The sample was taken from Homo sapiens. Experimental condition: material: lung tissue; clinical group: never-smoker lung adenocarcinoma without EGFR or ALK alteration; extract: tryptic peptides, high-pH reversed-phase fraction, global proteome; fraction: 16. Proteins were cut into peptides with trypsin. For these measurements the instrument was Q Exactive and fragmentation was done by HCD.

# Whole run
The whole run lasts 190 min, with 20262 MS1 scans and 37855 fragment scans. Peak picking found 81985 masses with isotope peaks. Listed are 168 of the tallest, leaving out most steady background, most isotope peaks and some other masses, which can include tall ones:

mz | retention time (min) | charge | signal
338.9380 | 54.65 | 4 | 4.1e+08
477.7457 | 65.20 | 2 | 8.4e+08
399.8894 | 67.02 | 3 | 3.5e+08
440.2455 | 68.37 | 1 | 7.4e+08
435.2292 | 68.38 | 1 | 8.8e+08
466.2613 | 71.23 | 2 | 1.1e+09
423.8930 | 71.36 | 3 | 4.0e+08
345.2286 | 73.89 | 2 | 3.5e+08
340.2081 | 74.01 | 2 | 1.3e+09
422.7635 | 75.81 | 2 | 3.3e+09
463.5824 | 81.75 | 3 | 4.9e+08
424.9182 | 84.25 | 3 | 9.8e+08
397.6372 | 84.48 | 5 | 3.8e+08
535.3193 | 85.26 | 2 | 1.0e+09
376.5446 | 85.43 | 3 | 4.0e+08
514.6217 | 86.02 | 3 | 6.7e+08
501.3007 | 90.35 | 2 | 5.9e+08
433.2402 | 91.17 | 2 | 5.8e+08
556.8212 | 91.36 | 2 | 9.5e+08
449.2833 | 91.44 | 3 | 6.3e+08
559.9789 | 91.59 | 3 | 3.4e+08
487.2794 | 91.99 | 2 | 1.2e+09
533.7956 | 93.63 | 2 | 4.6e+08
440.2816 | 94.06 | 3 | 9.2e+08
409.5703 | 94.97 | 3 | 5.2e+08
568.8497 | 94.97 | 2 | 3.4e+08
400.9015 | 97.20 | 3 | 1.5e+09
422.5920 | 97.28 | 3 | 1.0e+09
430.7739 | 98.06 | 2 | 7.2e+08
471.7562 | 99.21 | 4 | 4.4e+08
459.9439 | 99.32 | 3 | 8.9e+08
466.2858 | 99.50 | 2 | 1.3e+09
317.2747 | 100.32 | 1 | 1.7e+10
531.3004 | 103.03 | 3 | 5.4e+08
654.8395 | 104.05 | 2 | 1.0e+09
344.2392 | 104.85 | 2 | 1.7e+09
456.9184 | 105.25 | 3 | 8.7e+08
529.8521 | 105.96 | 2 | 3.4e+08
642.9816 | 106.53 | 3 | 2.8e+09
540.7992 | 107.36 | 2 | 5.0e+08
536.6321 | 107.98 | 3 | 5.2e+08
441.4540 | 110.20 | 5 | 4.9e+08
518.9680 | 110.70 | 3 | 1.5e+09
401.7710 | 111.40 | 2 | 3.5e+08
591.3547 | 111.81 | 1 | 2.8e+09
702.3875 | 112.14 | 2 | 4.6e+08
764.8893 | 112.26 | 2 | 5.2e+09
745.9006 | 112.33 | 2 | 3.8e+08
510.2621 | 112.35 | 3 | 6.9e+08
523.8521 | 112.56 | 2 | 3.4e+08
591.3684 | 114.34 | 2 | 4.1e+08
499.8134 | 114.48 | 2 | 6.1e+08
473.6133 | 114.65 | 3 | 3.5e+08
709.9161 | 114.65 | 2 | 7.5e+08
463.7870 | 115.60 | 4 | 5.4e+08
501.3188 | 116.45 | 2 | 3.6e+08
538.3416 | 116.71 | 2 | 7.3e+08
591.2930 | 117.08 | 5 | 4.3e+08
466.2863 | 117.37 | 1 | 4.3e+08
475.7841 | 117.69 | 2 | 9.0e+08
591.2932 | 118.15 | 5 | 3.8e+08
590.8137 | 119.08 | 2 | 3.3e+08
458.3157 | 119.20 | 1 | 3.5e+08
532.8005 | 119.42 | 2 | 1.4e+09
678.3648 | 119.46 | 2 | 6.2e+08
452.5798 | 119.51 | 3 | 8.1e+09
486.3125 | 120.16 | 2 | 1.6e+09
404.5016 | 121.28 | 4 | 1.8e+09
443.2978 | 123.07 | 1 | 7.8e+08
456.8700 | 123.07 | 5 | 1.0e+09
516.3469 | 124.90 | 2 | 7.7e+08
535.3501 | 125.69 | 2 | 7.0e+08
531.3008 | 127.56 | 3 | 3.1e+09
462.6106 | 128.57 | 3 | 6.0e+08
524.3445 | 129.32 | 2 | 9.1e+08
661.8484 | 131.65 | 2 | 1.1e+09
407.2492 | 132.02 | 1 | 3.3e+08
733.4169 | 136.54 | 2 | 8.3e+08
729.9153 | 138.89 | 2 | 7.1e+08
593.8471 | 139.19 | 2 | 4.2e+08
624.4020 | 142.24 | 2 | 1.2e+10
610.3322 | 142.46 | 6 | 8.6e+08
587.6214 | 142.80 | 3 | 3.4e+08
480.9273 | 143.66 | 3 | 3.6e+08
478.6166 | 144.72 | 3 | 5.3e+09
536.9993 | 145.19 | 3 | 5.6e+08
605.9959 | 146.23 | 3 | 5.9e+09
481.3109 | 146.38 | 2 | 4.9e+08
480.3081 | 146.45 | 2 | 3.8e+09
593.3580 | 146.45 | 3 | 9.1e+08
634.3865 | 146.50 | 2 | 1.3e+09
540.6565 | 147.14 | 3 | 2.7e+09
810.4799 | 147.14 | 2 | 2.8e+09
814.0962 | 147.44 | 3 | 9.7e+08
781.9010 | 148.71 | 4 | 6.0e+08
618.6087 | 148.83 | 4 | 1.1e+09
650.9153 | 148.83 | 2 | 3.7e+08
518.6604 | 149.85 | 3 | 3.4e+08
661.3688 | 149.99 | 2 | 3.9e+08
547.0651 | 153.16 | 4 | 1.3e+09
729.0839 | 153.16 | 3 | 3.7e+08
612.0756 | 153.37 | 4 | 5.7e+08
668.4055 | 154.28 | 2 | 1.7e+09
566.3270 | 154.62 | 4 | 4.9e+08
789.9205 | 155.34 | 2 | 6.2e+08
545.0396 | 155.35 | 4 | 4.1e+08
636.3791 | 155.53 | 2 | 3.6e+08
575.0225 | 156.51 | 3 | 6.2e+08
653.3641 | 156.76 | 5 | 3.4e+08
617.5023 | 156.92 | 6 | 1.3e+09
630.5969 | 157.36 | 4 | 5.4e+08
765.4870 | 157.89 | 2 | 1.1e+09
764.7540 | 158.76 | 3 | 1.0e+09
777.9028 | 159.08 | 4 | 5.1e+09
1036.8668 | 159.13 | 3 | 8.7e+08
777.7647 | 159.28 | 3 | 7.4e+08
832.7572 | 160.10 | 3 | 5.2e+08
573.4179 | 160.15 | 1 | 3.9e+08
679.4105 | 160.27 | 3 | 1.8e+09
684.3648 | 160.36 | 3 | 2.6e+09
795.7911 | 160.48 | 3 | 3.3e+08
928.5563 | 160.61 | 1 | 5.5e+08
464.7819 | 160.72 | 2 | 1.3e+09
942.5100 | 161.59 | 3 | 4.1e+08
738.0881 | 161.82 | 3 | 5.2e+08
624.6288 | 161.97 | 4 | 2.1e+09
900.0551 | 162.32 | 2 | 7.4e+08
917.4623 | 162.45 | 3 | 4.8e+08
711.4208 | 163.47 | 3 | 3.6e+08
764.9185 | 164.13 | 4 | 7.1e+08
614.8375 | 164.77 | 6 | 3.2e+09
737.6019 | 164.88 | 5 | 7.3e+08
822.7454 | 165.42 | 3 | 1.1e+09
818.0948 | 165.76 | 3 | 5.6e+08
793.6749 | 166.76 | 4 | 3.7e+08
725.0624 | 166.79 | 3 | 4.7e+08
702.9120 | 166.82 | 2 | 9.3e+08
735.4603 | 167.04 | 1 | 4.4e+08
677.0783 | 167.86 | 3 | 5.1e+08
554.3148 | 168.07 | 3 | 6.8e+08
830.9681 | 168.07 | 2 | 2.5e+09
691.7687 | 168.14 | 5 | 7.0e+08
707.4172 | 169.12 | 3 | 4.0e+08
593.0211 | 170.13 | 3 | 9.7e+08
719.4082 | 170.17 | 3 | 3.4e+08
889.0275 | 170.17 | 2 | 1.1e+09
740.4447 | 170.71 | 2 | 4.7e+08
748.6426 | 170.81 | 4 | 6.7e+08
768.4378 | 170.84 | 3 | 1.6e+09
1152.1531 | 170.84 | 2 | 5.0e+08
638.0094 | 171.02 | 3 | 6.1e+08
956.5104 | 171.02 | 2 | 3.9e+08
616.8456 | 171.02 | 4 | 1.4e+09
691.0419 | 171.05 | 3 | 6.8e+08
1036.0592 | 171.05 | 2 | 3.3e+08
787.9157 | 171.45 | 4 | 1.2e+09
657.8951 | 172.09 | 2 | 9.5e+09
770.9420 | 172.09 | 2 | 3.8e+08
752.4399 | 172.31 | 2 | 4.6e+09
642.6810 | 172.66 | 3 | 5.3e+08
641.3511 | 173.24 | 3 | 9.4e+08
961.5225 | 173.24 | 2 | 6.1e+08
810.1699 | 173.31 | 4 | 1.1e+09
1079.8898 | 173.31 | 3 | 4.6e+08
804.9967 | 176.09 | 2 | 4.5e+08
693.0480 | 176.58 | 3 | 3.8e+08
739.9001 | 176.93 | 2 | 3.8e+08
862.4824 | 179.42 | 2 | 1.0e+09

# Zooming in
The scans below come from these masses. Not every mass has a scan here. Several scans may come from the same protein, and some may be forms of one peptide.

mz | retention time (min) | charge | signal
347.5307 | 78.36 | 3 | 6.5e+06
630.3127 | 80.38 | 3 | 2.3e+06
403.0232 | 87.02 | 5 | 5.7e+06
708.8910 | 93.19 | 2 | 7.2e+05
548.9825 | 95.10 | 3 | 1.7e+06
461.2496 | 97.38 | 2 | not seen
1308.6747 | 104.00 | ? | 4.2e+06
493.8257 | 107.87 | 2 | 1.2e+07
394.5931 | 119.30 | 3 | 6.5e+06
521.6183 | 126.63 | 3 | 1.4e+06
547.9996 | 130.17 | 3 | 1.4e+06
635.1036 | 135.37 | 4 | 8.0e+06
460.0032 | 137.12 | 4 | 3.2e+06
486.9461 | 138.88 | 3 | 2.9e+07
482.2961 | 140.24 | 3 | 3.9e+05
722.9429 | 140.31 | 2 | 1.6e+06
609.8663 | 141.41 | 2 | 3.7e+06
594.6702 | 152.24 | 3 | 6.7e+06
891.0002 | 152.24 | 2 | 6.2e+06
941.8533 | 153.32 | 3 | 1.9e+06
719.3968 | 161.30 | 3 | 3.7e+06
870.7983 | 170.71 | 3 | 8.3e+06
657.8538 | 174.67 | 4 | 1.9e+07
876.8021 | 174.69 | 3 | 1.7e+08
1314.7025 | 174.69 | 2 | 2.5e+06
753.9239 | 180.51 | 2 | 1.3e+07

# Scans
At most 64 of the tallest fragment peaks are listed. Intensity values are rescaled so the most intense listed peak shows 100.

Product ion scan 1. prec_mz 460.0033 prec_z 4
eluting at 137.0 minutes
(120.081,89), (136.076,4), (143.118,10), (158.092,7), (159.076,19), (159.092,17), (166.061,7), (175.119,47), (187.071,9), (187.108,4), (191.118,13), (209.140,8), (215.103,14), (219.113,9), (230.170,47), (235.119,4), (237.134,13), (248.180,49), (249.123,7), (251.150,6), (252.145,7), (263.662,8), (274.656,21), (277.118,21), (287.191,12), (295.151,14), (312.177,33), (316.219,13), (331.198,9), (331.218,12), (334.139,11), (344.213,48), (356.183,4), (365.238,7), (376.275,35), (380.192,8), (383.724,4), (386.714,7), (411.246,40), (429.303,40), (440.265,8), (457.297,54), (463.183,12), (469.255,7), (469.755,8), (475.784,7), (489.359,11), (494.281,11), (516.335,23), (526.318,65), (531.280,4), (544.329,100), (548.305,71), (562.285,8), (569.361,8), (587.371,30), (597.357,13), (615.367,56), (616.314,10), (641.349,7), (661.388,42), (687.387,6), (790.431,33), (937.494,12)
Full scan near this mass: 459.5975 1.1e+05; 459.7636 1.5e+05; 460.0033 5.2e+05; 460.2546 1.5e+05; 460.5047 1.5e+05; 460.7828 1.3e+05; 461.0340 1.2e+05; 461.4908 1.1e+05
Call: [TMT6plex]-GGLSAVDAFEIHVHR, probability 99%
From: Dystroglycan 1 (DAG1, Q14118)
Fragment matches: 175.119 y1, 312.177 y2, 411.246 y3, 548.305 y4, 274.656 y4++, 661.388 y5, 331.198 y5++, 790.431 y6, 937.494 y7, 469.255 y7++, 562.285 y9++, 287.191 b1, 344.213 b2, 457.297 b3, 544.329 b4, 615.367 b5, 158.092 y1-NH3, 295.151 y2-NH3, 531.280 y4-NH3, 386.714 y6-H2O++, 526.318 b4-H2O, 597.357 b5-H2O, 316.219 a2, 429.303 a3, 516.335 a4, 587.371 a5, 159.076 internal-SA, 187.071 internal-DA, 187.108 internal-VD-CO, 191.118 internal-AF-CO, 209.140 internal-HV-CO, 215.103 internal-VD, 219.113 internal-AF, 237.134 internal-HV, 249.123 internal-FE-CO, 251.150 internal-IH, 277.118 internal-FE, 334.139 internal-DAF, 380.192 internal-EIH, 463.183 internal-DAFE, 120.081 immonium F, 230.170 cleaved tag, 469.755 y7++ iso1

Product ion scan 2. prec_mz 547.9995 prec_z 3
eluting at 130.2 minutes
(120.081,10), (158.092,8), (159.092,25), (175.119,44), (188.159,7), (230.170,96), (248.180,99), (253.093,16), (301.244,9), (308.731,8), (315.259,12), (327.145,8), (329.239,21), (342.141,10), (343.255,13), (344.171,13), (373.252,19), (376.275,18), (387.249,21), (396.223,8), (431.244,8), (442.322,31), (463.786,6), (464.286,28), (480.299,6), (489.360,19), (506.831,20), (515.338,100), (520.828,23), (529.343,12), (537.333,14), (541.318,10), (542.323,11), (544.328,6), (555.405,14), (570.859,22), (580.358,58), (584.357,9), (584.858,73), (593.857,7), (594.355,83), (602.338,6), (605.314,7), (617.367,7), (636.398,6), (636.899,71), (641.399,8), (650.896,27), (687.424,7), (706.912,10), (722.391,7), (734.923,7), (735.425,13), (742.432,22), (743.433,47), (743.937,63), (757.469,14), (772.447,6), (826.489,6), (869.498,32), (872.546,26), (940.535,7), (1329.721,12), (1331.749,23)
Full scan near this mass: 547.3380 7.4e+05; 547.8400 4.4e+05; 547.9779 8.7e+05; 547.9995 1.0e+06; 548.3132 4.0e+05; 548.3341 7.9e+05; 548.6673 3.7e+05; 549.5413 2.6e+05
Call: [TMT6plex]-GK[TMT6plex]EPGLQIWR, probability 99%
From: Gelsolin (GSN, P06396)
Fragment matches: 175.119 y1, 602.338 y4, 772.447 y6, 869.498 y7, 387.249 b3++, 464.286 b5++, 520.828 b6++, 584.858 b7++, 641.399 b8++, 158.092 y1-NH3, 344.171 y2-NH3, 542.323 precursor-NH3+++, 396.223 internal-PGLQ, 584.357 internal-K[TMT6plex]EP, 159.092 immonium W, 230.170 cleaved tag

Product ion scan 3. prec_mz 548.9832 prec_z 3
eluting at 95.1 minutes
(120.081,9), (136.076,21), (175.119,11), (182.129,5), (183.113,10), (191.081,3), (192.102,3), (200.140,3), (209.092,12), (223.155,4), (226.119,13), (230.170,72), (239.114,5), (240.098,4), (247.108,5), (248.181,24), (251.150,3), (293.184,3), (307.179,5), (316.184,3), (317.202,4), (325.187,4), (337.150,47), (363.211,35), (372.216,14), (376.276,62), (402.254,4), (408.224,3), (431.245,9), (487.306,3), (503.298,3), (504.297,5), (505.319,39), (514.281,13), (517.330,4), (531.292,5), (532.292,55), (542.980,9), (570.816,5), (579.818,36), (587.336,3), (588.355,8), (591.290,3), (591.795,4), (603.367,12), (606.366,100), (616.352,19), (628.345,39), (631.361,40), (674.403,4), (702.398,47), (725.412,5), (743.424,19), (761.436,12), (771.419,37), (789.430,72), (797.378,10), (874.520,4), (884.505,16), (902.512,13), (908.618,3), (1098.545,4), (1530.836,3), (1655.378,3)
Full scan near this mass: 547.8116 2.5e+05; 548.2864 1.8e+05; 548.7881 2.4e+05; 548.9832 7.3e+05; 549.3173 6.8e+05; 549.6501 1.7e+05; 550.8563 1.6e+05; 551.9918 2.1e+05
Call: [TMT6plex]-SNTVASLHTEK[TMT6plex], probability 99%
From: Apolipoprotein B-100 (APOB, P04114)
Fragment matches: 376.276 y1, 505.319 y2, 606.366 y3, 743.424 y4, 372.216 y4++, 317.202 b1, 431.245 b2, 532.292 b3, 631.361 b4, 702.398 b5, 789.430 b6, 902.512 b7, 570.816 b9++, 487.306 y2-H2O, 588.355 y3-H2O, 725.412 y4-H2O, 363.211 y4-H2O++, 514.281 b3-H2O, 771.419 b6-H2O, 884.505 b7-H2O, 504.297 a3, 603.367 a4, 674.403 a5, 761.436 a6, 874.520 a7, 542.980 precursor-H2O+++, 223.155 internal-LH-CO, 239.114 internal-HT, 251.150 internal-LH, 230.170 cleaved tag

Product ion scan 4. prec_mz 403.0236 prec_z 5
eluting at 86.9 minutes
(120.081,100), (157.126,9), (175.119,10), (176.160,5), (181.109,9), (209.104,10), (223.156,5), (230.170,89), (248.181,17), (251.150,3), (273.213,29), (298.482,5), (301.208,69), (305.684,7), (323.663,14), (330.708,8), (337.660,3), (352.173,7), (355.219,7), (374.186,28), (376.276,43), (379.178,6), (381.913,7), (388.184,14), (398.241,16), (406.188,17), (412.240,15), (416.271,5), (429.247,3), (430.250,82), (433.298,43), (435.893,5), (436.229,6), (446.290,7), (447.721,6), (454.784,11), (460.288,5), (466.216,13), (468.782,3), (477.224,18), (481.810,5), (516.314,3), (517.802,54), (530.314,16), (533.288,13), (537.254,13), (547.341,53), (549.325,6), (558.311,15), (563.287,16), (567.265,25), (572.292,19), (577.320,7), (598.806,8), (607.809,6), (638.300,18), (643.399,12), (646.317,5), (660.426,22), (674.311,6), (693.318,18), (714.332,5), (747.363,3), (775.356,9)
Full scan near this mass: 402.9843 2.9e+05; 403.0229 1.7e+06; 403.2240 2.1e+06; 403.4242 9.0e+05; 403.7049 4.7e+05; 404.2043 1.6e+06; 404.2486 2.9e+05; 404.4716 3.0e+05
Call: [TMT6plex]-AEFTGRHDAHLNGK[TMT6plex], probability 99%
From: Apolipoprotein B-100 (APOB, P04114)
Fragment matches: 376.276 y1, 433.298 y2, 547.341 y3, 660.426 y4, 301.208 b1, 430.250 b2, 577.320 b3, 572.292 b8++, 607.809 b9++, 416.271 y2-NH3, 530.314 y3-NH3, 643.399 y4-NH3, 412.240 b2-H2O, 563.287 b8-H2O++, 598.806 b9-H2O++, 273.213 a1, 549.325 a3, 181.109 internal-AH-CO, 209.104 internal-AH, 223.156 internal-HL-CO, 251.150 internal-HL, 436.229 internal-AHLN, 466.216 internal-GRHD, 120.081 immonium F, 230.170 cleaved tag

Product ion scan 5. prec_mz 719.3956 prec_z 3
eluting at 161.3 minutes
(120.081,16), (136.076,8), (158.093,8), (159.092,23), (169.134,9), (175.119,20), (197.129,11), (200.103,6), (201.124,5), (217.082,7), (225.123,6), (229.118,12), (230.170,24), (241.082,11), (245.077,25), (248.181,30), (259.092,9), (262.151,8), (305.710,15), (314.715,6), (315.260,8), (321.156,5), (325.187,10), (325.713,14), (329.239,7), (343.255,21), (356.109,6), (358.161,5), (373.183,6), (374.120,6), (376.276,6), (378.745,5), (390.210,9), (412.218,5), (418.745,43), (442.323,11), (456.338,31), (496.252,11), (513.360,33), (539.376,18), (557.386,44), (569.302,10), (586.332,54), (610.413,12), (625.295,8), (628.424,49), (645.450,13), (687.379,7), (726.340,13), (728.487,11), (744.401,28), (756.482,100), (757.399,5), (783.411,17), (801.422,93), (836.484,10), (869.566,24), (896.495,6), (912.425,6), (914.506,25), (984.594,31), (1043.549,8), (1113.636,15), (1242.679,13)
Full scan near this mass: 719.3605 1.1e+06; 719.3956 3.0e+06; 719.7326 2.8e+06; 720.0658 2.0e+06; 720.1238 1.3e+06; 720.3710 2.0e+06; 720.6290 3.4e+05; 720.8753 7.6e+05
Call: [TMT6plex]-ILTAQLDEELGGTPVQSR, probability 99%
From: Gelsolin (GSN, P06396)
Fragment matches: 175.119 y1, 262.151 y2, 390.210 y3, 586.332 y5, 687.379 y6, 744.401 y7, 801.422 y8, 914.506 y9, 1043.549 y10, 343.255 b1, 456.338 b2, 557.386 b3, 628.424 b4, 756.482 b5, 869.566 b6, 984.594 b7, 1113.636 b8, 1242.679 b9, 158.093 y1-NH3, 373.183 y3-NH3, 569.302 y5-NH3, 783.411 y8-H2O, 896.495 y9-H2O, 539.376 b3-H2O, 610.413 b4-H2O, 315.260 a1, 728.487 a5, 169.134 internal-PV-CO, 197.129 internal-PV, 200.103 internal-AQ, 201.124 internal-LD-CO, 217.082 internal-DE-CO, 229.118 internal-LD, 241.082 internal-EE-H2O, 245.077 internal-DE, 259.092 internal-EE, 325.187 internal-PVQ, 356.109 internal-DEE-H2O, 358.161 internal-LDE, 374.120 internal-DEE, 412.218 internal-PVQS, 230.170 cleaved tag

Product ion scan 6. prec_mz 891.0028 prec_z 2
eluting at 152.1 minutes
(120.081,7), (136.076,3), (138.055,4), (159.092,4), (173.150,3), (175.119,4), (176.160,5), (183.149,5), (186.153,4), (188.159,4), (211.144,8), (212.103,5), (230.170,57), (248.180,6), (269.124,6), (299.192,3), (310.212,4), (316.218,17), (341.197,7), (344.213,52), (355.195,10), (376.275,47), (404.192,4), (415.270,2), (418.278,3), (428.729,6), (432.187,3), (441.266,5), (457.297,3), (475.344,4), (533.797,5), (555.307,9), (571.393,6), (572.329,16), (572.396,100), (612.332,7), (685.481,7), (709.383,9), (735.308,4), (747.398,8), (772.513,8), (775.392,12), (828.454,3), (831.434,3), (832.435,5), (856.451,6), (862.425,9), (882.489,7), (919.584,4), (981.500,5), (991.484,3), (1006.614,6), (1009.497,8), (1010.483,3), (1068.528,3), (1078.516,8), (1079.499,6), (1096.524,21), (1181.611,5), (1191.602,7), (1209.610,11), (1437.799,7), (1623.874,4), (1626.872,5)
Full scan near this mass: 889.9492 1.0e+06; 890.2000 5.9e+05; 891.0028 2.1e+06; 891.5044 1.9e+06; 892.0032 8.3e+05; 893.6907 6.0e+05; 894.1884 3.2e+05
Call: [TMT6plex]-NPNGYSFSIPVK[TMT6plex], probability 99%
From: Apolipoprotein B-100 (APOB, P04114)
Fragment matches: 376.275 y1, 475.344 y2, 572.396 y3, 685.481 y4, 772.513 y5, 919.584 y6, 1006.614 y7, 1437.799 y11, 344.213 b1, 441.266 b2, 555.307 b3, 612.332 b4, 775.392 b5, 862.425 b6, 1009.497 b7, 1096.524 b8, 1209.610 b9, 991.484 b7-H2O, 1078.516 b8-H2O, 1079.499 b8-NH3, 1191.602 b9-H2O, 316.218 a1, 747.398 a5, 981.500 a7, 1068.528 a8, 1181.611 a9, 882.489 precursor-NH3++, 183.149 internal-IP-CO, 211.144 internal-IP, 212.103 internal-PN, 269.124 internal-PNG, 310.212 internal-IPV, 432.187 internal-PNGY, 120.081 immonium F, 136.076 immonium Y, 230.170 cleaved tag

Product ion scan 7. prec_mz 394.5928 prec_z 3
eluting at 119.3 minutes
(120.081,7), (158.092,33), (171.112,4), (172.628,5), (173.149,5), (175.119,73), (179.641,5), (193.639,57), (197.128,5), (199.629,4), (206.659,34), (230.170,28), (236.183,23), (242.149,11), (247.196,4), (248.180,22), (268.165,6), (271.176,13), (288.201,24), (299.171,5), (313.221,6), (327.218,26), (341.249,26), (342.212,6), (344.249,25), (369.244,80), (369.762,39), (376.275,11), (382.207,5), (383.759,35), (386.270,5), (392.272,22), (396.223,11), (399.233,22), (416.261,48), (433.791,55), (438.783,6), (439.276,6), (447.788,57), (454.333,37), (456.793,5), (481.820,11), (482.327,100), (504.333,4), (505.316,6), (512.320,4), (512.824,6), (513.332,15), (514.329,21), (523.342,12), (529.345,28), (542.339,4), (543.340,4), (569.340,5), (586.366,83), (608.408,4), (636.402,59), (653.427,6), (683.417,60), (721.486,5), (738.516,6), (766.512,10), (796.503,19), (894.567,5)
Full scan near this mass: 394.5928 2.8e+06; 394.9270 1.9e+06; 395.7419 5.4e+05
Call: [TMT6plex]-RLPGLQLR, probability 99%
From: Galactose-3-O-sulfotransferase 4 (GAL3ST4, Q96RP7)
Fragment matches: 175.119 y1, 288.201 y2, 416.261 y3, 529.345 y4, 586.366 y5, 683.417 y6, 342.212 y6++, 796.503 y7, 386.270 b1, 193.639 b1++, 653.427 b4, 327.218 b4++, 766.512 b5, 383.759 b5++, 894.567 b6, 447.788 b6++, 504.333 b7++, 158.092 y1-NH3, 271.176 y2-NH3, 399.233 y3-NH3, 512.320 y4-NH3, 569.340 y5-NH3, 482.327 b2-NH3, 636.402 b4-NH3, 438.783 b6-H2O++, 439.276 b6-NH3++, 738.516 a5, 171.112 internal-GL, 242.149 internal-LQ, 268.165 internal-LPG, 299.171 internal-GLQ, 396.223 internal-PGLQ, 230.170 cleaved tag

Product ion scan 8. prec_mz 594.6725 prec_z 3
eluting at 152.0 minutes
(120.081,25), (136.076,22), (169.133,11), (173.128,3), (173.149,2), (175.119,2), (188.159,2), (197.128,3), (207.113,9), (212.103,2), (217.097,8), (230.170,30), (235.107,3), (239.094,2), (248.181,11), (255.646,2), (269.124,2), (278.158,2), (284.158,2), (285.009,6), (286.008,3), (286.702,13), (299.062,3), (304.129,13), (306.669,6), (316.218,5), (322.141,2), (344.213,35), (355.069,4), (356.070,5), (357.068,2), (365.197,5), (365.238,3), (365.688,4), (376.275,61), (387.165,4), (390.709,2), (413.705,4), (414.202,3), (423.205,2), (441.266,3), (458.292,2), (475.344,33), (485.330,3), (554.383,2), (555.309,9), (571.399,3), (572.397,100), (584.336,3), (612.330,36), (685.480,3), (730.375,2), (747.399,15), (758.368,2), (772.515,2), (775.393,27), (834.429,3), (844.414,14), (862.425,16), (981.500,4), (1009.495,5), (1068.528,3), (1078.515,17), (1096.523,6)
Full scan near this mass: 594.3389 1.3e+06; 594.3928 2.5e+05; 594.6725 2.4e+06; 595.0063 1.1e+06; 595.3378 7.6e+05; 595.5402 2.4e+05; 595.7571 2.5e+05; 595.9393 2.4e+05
Call: [TMT6plex]-NPNGYSFSIPVK[TMT6plex] with an M+1 precursor, probability 99%
From: Apolipoprotein B-100 (APOB, P04114)
Fragment matches: 376.275 y1, 475.344 y2, 572.397 y3, 286.702 y3++, 685.480 y4, 772.515 y5, 344.213 b1, 441.266 b2, 555.309 b3, 612.330 b4, 775.393 b5, 862.425 b6, 1009.495 b7, 1096.523 b8, 554.383 y3-H2O, 758.368 b5-NH3, 844.414 b6-H2O, 1078.515 b8-H2O, 316.218 a1, 584.336 a4, 747.399 a5, 834.429 a6, 981.500 a7, 1068.528 a8, 169.133 internal-PV-CO, 197.128 internal-PV, 207.113 internal-SF-CO, 212.103 internal-PN, 217.097 internal-SF-H2O, 235.107 internal-SF, 269.124 internal-PNG, 304.129 internal-SFS-H2O, 322.141 internal-SFS, 120.081 immonium F, 136.076 immonium Y, 230.170 cleaved tag

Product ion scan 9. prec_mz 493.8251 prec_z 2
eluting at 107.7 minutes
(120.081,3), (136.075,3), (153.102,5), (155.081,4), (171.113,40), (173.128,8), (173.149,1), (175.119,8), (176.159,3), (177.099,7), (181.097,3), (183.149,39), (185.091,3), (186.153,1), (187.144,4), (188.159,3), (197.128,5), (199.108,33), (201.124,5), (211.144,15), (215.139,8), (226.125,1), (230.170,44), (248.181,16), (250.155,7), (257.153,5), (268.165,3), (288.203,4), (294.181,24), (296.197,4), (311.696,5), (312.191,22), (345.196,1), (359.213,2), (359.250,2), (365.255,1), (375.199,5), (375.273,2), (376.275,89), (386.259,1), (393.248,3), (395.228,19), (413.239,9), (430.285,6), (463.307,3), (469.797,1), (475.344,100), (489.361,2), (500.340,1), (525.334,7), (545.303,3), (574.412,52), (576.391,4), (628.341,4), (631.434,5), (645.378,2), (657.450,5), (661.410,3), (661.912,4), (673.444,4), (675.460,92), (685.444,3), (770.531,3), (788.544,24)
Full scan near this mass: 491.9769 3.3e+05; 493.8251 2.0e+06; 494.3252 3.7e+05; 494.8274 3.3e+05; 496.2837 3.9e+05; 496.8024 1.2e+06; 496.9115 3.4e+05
Call: TPITVVK[TMT6plex], probability 98%
From: Gelsolin (GSN, P06396)
Fragment matches: 376.275 y1, 475.344 y2, 574.412 y3, 675.460 y4, 788.544 y5, 199.108 b2, 312.191 b3, 413.239 b4, 359.250 y1-NH3, 657.450 y4-H2O, 770.531 y5-H2O, 386.259 y5-NH3++, 181.097 b2-H2O, 294.181 b3-H2O, 395.228 b4-H2O, 171.113 a2, 173.128 internal-TV-CO, 183.149 internal-PI-CO, 187.144 internal-IT-CO, 197.128 internal-IT-H2O, 201.124 internal-TV, 211.144 internal-PI, 215.139 internal-IT, 230.170 cleaved tag

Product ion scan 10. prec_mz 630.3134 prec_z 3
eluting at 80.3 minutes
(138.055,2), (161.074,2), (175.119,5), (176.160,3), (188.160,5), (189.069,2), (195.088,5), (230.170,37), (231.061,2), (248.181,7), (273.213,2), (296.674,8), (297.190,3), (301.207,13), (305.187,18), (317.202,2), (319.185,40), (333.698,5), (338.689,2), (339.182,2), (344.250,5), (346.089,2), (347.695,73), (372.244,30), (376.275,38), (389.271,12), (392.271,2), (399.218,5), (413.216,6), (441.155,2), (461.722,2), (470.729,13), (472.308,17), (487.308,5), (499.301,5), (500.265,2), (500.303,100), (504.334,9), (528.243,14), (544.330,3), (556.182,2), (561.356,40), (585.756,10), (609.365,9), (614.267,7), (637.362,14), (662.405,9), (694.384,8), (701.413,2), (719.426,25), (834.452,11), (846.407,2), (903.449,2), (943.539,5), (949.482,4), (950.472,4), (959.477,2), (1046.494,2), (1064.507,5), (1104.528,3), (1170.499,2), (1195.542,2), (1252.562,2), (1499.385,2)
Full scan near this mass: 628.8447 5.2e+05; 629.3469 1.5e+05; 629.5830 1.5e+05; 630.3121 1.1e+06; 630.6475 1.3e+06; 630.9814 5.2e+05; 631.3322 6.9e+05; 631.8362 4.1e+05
Call: [TMT6plex]-AAQHGMDDDGTGQK[TMT6plex], probability 99%
From: Gelsolin (GSN, P06396)
Fragment matches: 376.275 y1, 504.334 y2, 561.356 y3, 662.405 y4, 719.426 y5, 834.452 y6, 949.482 y7, 1064.507 y8, 1195.542 y9, 1252.562 y10, 301.207 b1, 372.244 b2, 500.303 b3, 637.362 b4, 319.185 b4++, 694.384 b5, 347.695 b5++, 413.216 b6++, 470.729 b7++, 528.243 b8++, 1170.499 b9, 585.756 b9++, 614.267 b10++, 487.308 y2-NH3, 544.330 y3-NH3, 701.413 y5-H2O, 1046.494 y8-H2O, 338.689 b5-H2O++, 339.182 b5-NH3++, 461.722 b7-H2O++, 273.213 a1, 344.250 a2, 472.308 a3, 609.365 a4, 161.074 internal-GM-CO, 189.069 internal-GM, 195.088 internal-HG, 231.061 internal-DD, 346.089 internal-DDD, 441.155 internal-HGMD, 230.170 cleaved tag

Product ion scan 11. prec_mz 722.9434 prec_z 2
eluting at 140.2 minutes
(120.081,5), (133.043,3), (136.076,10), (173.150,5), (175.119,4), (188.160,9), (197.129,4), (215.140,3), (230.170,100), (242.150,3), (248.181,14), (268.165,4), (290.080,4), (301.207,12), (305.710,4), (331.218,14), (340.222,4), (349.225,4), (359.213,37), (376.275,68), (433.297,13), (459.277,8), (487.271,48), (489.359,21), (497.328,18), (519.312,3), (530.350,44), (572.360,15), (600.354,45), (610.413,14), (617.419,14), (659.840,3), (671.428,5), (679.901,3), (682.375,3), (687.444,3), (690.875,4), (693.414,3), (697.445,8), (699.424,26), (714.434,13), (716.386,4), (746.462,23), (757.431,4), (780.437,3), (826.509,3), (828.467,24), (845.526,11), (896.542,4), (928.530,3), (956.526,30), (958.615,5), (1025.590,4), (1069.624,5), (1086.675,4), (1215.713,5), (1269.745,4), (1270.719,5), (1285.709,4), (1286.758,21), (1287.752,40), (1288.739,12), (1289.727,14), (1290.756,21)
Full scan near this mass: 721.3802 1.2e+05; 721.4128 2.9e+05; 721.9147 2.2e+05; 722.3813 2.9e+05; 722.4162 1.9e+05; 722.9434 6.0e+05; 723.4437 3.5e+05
Call: [TMT6plex]-EQLVEQLK[TMT6plex], probability 99%
From: RUN domain-containing protein 1 (RUNDC1, Q96C34)
Fragment matches: 376.275 y1, 489.359 y2, 617.419 y3, 746.462 y4, 845.526 y5, 958.615 y6, 1086.675 y7, 359.213 b1, 487.271 b2, 600.354 b3, 699.424 b4, 828.467 b5, 956.526 b6, 331.218 a1, 459.277 a2, 572.360 a3, 671.428 a4, 928.530 a6, 714.434 precursor-NH3++, 242.150 internal-QL, 230.170 cleaved tag

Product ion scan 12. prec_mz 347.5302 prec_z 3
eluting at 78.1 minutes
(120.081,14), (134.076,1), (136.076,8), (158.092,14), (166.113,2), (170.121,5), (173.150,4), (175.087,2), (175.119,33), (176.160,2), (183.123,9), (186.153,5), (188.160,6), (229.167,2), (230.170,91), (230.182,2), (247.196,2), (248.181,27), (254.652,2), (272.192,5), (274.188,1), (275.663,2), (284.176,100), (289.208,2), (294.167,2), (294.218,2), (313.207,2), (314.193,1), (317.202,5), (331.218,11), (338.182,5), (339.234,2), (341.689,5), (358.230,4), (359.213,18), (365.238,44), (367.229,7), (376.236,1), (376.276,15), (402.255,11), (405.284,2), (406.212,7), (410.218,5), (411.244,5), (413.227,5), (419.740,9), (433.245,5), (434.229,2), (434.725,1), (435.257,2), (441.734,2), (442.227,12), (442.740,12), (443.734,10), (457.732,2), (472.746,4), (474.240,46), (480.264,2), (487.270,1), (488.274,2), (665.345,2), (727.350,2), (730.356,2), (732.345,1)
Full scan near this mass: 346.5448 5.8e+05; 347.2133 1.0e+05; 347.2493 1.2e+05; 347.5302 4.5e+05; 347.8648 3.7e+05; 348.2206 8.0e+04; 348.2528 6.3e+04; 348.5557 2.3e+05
Call: unknown

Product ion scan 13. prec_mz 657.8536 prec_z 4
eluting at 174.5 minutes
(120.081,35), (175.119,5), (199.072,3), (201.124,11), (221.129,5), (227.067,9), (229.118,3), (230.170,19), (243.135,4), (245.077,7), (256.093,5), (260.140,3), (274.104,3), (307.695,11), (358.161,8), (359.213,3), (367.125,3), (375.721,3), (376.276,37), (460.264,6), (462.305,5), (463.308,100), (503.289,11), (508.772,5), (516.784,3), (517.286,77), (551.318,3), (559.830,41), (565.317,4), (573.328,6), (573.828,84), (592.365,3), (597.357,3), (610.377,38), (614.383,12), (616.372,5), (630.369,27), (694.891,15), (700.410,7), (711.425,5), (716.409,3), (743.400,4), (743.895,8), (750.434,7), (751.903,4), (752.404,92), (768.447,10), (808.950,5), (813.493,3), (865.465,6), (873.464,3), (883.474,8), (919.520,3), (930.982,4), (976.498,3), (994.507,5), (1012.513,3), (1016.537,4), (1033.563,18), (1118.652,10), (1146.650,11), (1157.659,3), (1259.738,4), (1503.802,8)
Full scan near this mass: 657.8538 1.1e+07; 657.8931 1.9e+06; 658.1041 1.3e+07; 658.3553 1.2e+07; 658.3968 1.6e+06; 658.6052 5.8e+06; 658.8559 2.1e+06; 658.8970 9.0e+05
Call: [TMT6plex]-RLDFTGNLIEDIEDGTFSK[TMT6plex], probability 99%
From: Mimecan (OGN, P20774)
Fragment matches: 376.276 y1, 463.308 y2, 610.377 y3, 711.425 y4, 768.447 y5, 883.474 y6, 1012.513 y7, 614.383 b3, 307.695 b3++, 919.520 b6, 460.264 b6++, 1033.563 b7, 517.286 b7++, 1146.650 b8, 573.828 b8++, 1259.738 b9, 630.369 b9++, 694.891 b10++, 1503.802 b11, 752.404 b11++, 808.950 b12++, 873.464 b13++, 930.982 b14++, 592.365 y3-H2O, 750.434 y5-H2O, 375.721 y5-H2O++, 865.465 y6-H2O, 994.507 y7-H2O, 597.357 b3-NH3, 1016.537 b7-NH3, 508.772 b7-NH3++, 565.317 b8-NH3++, 743.400 b11-H2O++, 743.895 b11-NH3++, 1118.652 a8, 201.124 internal-LD-CO, 227.067 internal-ED-H2O, 229.118 internal-LD, 243.135 internal-IE, 245.077 internal-ED, 256.093 internal-DGT-H2O, 274.104 internal-DGT, 358.161 internal-IED, 120.081 immonium F, 230.170 cleaved tag

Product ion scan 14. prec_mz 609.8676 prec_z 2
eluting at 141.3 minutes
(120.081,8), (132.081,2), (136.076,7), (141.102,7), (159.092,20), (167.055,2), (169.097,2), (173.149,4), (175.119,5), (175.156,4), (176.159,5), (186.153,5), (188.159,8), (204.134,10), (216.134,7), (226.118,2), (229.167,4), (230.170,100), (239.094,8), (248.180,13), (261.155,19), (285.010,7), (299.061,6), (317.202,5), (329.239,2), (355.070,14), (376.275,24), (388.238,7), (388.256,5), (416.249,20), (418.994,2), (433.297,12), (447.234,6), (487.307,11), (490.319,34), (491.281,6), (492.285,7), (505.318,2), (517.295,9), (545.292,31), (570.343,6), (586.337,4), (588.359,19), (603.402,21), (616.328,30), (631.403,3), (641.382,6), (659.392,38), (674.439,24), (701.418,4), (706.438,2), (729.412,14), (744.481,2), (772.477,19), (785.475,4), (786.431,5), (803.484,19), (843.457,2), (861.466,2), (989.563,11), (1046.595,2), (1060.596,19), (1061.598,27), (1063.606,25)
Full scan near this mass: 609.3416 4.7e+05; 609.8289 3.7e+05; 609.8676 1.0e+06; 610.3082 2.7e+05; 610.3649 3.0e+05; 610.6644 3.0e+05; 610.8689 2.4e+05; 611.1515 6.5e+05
Call: [TMT6plex]-WEALGGK[TMT6plex], probability 99%
From: Gelsolin (GSN, P06396)
Fragment matches: 376.275 y1, 433.297 y2, 490.319 y3, 603.402 y4, 674.439 y5, 803.484 y6, 416.249 b1, 545.292 b2, 616.328 b3, 729.412 b4, 786.431 b5, 843.457 b6, 785.475 y6-H2O, 388.256 a1, 517.295 a2, 701.418 a4, 159.092 immonium W, 230.170 cleaved tag

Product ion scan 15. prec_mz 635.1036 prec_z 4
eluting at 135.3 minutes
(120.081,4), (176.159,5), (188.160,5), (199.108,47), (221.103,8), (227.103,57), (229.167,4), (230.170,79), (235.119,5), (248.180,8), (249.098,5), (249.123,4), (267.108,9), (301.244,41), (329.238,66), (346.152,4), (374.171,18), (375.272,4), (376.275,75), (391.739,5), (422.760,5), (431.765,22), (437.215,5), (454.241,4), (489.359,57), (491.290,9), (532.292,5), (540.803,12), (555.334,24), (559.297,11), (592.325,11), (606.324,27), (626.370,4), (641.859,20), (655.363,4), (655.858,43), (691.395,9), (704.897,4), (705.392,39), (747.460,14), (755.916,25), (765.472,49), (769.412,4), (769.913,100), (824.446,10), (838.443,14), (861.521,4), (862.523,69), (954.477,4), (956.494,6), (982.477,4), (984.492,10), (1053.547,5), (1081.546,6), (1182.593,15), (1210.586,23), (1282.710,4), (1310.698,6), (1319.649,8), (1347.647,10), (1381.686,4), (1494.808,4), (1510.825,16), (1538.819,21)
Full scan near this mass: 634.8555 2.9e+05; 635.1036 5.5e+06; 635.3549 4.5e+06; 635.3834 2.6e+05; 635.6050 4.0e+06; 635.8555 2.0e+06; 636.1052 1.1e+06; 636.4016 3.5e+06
Call: [TMT6plex]-VPEARPNSMVVEHPEFLK[TMT6plex], probability 99%
From: Gelsolin (GSN, P06396)
Fragment matches: 376.275 y1, 489.359 y2, 765.472 y4, 862.523 y5, 431.765 y5++, 329.238 b1, 555.334 b3, 626.370 b4, 391.739 b5++, 540.803 b8++, 606.324 b9++, 1310.698 b10, 655.858 b10++, 705.392 b11++, 1538.819 b12, 769.913 b12++, 838.443 b13++, 559.297 b13+++, 747.460 y4-H2O, 422.760 y5-H2O++, 491.290 y6-H2O++, 861.521 b6-H2O, 532.292 b8-NH3++, 301.244 a1, 1282.710 a10, 1510.825 a12, 199.108 internal-PE-CO, 227.103 internal-PE, 235.119 internal-HP, 249.098 internal-EH-H2O, 267.108 internal-EH, 374.171 internal-PEF, 454.241 internal-PEAR, 120.081 immonium F, 230.170 cleaved tag

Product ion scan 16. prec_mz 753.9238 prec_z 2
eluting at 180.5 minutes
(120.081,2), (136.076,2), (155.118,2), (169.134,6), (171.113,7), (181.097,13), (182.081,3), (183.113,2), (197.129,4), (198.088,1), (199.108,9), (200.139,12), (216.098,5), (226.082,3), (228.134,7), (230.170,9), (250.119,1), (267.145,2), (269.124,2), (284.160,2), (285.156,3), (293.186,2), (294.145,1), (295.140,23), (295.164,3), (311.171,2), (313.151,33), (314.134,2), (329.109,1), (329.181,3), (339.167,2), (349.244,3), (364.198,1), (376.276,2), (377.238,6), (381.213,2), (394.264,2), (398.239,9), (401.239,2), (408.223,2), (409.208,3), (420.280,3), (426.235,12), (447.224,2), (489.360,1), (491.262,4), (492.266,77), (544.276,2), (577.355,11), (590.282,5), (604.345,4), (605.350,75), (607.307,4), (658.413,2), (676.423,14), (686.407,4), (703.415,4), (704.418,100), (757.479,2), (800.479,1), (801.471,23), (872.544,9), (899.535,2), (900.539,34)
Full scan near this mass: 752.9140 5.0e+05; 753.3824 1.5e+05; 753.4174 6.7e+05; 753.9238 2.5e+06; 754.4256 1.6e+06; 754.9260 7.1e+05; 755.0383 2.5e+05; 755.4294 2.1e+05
Call: [TMT6plex]-FDLVPVPTNLY, probability 99%
From: Gelsolin (GSN, P06396)
Fragment matches: 182.081 y1, 295.164 y2, 409.208 y3, 607.307 y5, 377.238 b1, 492.266 b2, 605.350 b3, 704.418 b4, 801.471 b5, 900.539 b6, 590.282 y5-NH3, 686.407 b4-H2O, 349.244 a1, 577.355 a3, 676.423 a4, 872.544 a6, 169.134 internal-VP-CO, 171.113 internal-PT-CO, 181.097 internal-PT-H2O, 197.129 internal-VP, 198.088 internal-TN-H2O, 199.108 internal-PT, 200.139 internal-NL-CO, 216.098 internal-TN, 228.134 internal-NL, 295.140 internal-PTN-H2O, 311.171 internal-TNL-H2O, 313.151 internal-PTN, 329.181 internal-TNL, 426.235 internal-PTNL, 120.081 immonium F, 136.076 immonium Y, 230.170 cleaved tag

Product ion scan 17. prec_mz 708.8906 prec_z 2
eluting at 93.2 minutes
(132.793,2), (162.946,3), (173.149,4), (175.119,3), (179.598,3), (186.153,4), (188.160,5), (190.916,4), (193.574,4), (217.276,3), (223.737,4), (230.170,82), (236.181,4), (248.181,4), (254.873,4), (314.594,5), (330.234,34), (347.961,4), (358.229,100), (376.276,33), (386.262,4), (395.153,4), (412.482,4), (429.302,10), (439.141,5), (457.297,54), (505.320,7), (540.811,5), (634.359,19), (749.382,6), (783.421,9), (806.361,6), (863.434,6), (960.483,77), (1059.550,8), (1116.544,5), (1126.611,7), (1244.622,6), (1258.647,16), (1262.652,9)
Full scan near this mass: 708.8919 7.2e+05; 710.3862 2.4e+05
Call: [TMT6plex]-QVPNDEEK[TMT6plex], probability 99%
From: Lysophosphatidylcholine acyltransferase 2 (LPCAT2, Q7L5N7)
Fragment matches: 376.276 y1, 505.320 y2, 634.359 y3, 749.382 y4, 863.434 y5, 960.483 y6, 1059.550 y7, 358.229 b1, 457.297 b2, 783.421 b5, 330.234 a1, 429.302 a2, 230.170 cleaved tag

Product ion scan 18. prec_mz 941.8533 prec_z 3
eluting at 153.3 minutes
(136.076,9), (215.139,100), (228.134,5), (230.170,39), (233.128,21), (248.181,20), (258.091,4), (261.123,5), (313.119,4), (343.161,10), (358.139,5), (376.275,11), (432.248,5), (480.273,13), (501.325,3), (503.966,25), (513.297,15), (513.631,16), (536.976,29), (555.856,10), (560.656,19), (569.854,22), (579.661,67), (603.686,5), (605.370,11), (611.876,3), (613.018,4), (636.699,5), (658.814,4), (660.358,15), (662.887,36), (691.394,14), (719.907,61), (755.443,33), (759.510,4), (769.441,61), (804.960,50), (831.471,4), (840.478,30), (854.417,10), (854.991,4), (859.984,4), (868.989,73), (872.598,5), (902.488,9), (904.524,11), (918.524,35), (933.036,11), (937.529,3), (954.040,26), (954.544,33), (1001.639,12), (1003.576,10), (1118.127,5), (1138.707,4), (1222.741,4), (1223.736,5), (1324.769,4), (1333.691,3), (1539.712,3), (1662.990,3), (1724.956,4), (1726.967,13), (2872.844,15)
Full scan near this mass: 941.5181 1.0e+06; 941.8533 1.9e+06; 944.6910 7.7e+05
Call: [TMT6plex]-TK[TMT6plex]AIEHADGGVAAGVAVLDNPYPV with an M+1 precursor, probability 98%
From: Glutathione synthetase (GSS, P48637)
Fragment matches: 215.139 y2, 759.510 b3, 872.598 b4, 1001.639 b5, 501.325 b5++, 1138.707 b6, 569.854 b6++, 605.370 b7++, 1324.769 b8, 662.887 b8++, 691.394 b9++, 719.907 b10++, 769.441 b11++, 804.960 b12++, 840.478 b13++, 868.989 b14++, 918.524 b15++, 954.040 b16++, 1003.576 b17++, 831.471 b13-H2O++, 859.984 b14-H2O++, 228.134 internal-GVA, 233.128 internal-PY-CO, 261.123 internal-PY, 343.161 internal-LDN, 136.076 immonium Y, 230.170 cleaved tag, 954.544 b16++ iso1

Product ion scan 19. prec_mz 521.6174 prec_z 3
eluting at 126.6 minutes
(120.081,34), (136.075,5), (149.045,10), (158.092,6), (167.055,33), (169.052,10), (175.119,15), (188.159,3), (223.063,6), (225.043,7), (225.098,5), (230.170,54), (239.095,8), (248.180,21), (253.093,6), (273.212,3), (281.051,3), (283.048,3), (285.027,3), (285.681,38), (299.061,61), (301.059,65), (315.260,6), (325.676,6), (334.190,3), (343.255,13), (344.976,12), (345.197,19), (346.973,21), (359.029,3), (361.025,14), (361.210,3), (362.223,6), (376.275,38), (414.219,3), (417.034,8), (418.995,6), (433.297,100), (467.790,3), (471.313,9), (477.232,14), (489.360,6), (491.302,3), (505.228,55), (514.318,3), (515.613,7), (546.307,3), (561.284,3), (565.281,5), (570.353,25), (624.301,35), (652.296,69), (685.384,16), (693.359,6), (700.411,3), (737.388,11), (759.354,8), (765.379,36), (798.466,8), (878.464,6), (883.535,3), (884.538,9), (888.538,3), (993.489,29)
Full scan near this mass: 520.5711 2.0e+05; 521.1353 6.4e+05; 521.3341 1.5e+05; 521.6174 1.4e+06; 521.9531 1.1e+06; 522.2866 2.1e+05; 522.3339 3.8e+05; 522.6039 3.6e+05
Call: [TMT6plex]-DC[Carbamidomethyl]FILDHGK[TMT6plex], probability 99%
From: Gelsolin (GSN, P06396)
Fragment matches: 376.275 y1, 433.297 y2, 570.353 y3, 285.681 y3++, 685.384 y4, 798.466 y5, 345.197 b1, 505.228 b2, 652.296 b3, 765.379 b4, 878.464 b5, 993.489 b6, 334.190 y4-H2O++, 477.232 a2, 624.301 a3, 737.388 a4, 515.613 precursor-H2O+++, 225.098 internal-DH-CO, 253.093 internal-DH, 120.081 immonium F, 230.170 cleaved tag

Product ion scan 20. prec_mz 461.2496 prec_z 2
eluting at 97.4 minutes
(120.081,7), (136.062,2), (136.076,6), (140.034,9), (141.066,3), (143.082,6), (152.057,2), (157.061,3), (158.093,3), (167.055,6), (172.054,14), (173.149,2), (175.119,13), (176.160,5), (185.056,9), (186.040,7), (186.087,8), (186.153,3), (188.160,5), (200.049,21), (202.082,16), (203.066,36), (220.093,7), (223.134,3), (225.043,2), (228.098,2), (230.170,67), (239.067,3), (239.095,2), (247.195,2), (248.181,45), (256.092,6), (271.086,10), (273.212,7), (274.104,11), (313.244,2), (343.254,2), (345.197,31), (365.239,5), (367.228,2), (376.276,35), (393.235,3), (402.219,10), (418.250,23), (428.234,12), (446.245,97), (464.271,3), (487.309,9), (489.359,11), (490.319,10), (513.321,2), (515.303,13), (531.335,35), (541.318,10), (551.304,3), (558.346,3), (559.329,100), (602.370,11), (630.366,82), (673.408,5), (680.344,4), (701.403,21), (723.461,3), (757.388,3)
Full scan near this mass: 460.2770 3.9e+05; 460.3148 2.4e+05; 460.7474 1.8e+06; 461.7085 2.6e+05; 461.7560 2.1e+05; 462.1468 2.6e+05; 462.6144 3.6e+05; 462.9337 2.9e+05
Call: [TMT6plex]-DTIAANS with an M+1 precursor, probability 90%
From: Trypsin-2 (PRSS2, P07478) (or a close relative)
Fragment matches: 220.093 y2, 345.197 b1, 446.245 b2, 559.329 b3, 630.366 b4, 701.403 b5, 202.082 y2-H2O, 203.066 y2-NH3, 274.104 y3-NH3, 428.234 b2-H2O, 541.318 b3-H2O, 418.250 a2, 531.335 a3, 602.370 a4, 673.408 a5, 143.082 internal-AA, 158.093 internal-AN-CO, 186.087 internal-AN, 230.170 cleaved tag

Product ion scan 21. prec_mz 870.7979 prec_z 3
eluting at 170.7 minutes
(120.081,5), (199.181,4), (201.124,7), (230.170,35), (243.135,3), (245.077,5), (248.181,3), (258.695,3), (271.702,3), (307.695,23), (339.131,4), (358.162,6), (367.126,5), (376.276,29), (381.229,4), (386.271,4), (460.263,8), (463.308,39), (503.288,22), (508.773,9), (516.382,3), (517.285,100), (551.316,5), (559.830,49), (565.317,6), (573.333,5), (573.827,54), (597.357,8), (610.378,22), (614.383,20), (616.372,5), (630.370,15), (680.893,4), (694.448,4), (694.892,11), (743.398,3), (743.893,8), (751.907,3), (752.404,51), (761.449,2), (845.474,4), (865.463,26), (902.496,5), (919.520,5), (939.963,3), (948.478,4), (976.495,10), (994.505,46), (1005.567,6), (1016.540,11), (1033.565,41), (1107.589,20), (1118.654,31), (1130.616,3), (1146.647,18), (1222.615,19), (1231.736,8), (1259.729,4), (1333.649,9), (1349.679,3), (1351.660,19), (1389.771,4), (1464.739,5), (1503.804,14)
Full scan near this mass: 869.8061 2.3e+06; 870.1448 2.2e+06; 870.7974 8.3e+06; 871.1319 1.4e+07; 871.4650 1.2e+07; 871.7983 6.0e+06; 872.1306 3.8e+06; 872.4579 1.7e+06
Against scan 13, this peptide measures about 18.01 Da lighter. Shared peaks include that scan's b9, b9++, b10++, b11, b11++, y1, y2 and y3. Shifted by that mass: scan 13's y6 to 865.463, y7 to 994.505.
Call: [TMT6plex]-RLDFTGNLIEDIED[Dehydrated]GTFSK[TMT6plex], probability 75%; alternatively [TMT6plex]-RLDFTGNLIEDIEDGT[Dehydrated]FSK[TMT6plex], probability 10%; alternatively another sequence or form, probability 15%
From: Mimecan (OGN, P20774)
Fragment matches for the leading candidate: 376.276 y1, 463.308 y2, 610.378 y3, 865.463 y6, 994.505 y7, 1107.589 y8, 1222.615 y9, 1351.660 y10, 1464.739 y11, 386.271 b1, 614.383 b3, 307.695 b3++, 761.449 b4, 381.229 b4++, 919.520 b6, 460.263 b6++, 1033.565 b7, 517.285 b7++, 1146.647 b8, 573.827 b8++, 1259.729 b9, 630.370 b9++, 694.892 b10++, 1503.804 b11, 752.404 b11++, 976.495 y7-H2O, 1333.649 y10-H2O, 597.357 b3-NH3, 845.474 b5-NH3, 902.496 b6-NH3, 1016.540 b7-NH3, 508.773 b7-NH3++, 565.317 b8-NH3++, 743.398 b11-H2O++, 743.893 b11-NH3++, 1005.567 a7, 1118.654 a8, 1231.736 a9, 243.135 internal-IE, 245.077 internal-ED, 358.162 internal-IED, 120.081 immonium F, 230.170 cleaved tag

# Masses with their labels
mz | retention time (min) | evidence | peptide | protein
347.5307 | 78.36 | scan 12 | unknown | -
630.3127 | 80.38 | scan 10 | [TMT6plex]-AAQHGMDDDGTGQK[TMT6plex] | GSN
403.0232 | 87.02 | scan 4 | [TMT6plex]-AEFTGRHDAHLNGK[TMT6plex] | APOB
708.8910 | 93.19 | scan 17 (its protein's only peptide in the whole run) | [TMT6plex]-QVPNDEEK[TMT6plex] | LPCAT2 (rests on one peptide)
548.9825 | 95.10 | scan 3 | [TMT6plex]-SNTVASLHTEK[TMT6plex] | APOB
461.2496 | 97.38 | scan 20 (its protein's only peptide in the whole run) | [TMT6plex]-DTIAANS with an M+1 precursor | PRSS2 (or a close relative) (rests on one peptide)
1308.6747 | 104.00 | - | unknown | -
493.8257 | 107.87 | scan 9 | TPITVVK[TMT6plex] | GSN
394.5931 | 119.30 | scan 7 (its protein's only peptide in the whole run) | [TMT6plex]-RLPGLQLR | GAL3ST4 (rests on one peptide)
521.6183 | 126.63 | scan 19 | [TMT6plex]-DC[Carbamidomethyl]FILDHGK[TMT6plex] | GSN
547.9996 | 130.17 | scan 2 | [TMT6plex]-GK[TMT6plex]EPGLQIWR | GSN
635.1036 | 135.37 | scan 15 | [TMT6plex]-VPEARPNSMVVEHPEFLK[TMT6plex] | GSN
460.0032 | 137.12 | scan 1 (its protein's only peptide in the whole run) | [TMT6plex]-GGLSAVDAFEIHVHR | DAG1 (rests on one peptide)
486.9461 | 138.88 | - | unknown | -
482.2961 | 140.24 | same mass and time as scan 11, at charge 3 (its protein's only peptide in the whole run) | [TMT6plex]-EQLVEQLK[TMT6plex] | RUNDC1 (rests on one peptide)
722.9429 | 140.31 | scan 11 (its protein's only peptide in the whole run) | [TMT6plex]-EQLVEQLK[TMT6plex] | RUNDC1 (rests on one peptide)
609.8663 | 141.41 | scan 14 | [TMT6plex]-WEALGGK[TMT6plex] | GSN
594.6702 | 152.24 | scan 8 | [TMT6plex]-NPNGYSFSIPVK[TMT6plex] with an M+1 precursor | APOB
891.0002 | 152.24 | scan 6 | [TMT6plex]-NPNGYSFSIPVK[TMT6plex] | APOB
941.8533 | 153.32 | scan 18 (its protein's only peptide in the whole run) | [TMT6plex]-TK[TMT6plex]AIEHADGGVAAGVAVLDNPYPV with an M+1 precursor | GSS (rests on one peptide)
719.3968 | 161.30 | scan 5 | [TMT6plex]-ILTAQLDEELGGTPVQSR | GSN
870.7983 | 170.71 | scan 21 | [TMT6plex]-RLDFTGNLIEDIED[Dehydrated]GTFSK[TMT6plex] (site uncertain) | OGN
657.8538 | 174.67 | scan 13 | [TMT6plex]-RLDFTGNLIEDIEDGTFSK[TMT6plex] | OGN
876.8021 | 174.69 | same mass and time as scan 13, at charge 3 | [TMT6plex]-RLDFTGNLIEDIEDGTFSK[TMT6plex] | OGN
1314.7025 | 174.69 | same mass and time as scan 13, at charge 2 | [TMT6plex]-RLDFTGNLIEDIEDGTFSK[TMT6plex] | OGN
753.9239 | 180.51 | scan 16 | [TMT6plex]-FDLVPVPTNLY | GSN

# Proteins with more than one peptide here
- Scans 2, 5, 9, 10, 14, 15, 16 and 19: 8 peptides of Gelsolin (GSN, P06396). These scans cover residues 44-61, 63-72, 76-86, 330-338, 434-447, 508-525, 642-648 and 742-748 of its 782 residues.
- Scans 3, 4, 6 and 8: 3 peptides of Apolipoprotein B-100 (APOB, P04114). These scans cover residues 2854-2864, 3015-3028 and 3713-3724 of its 4563 residues.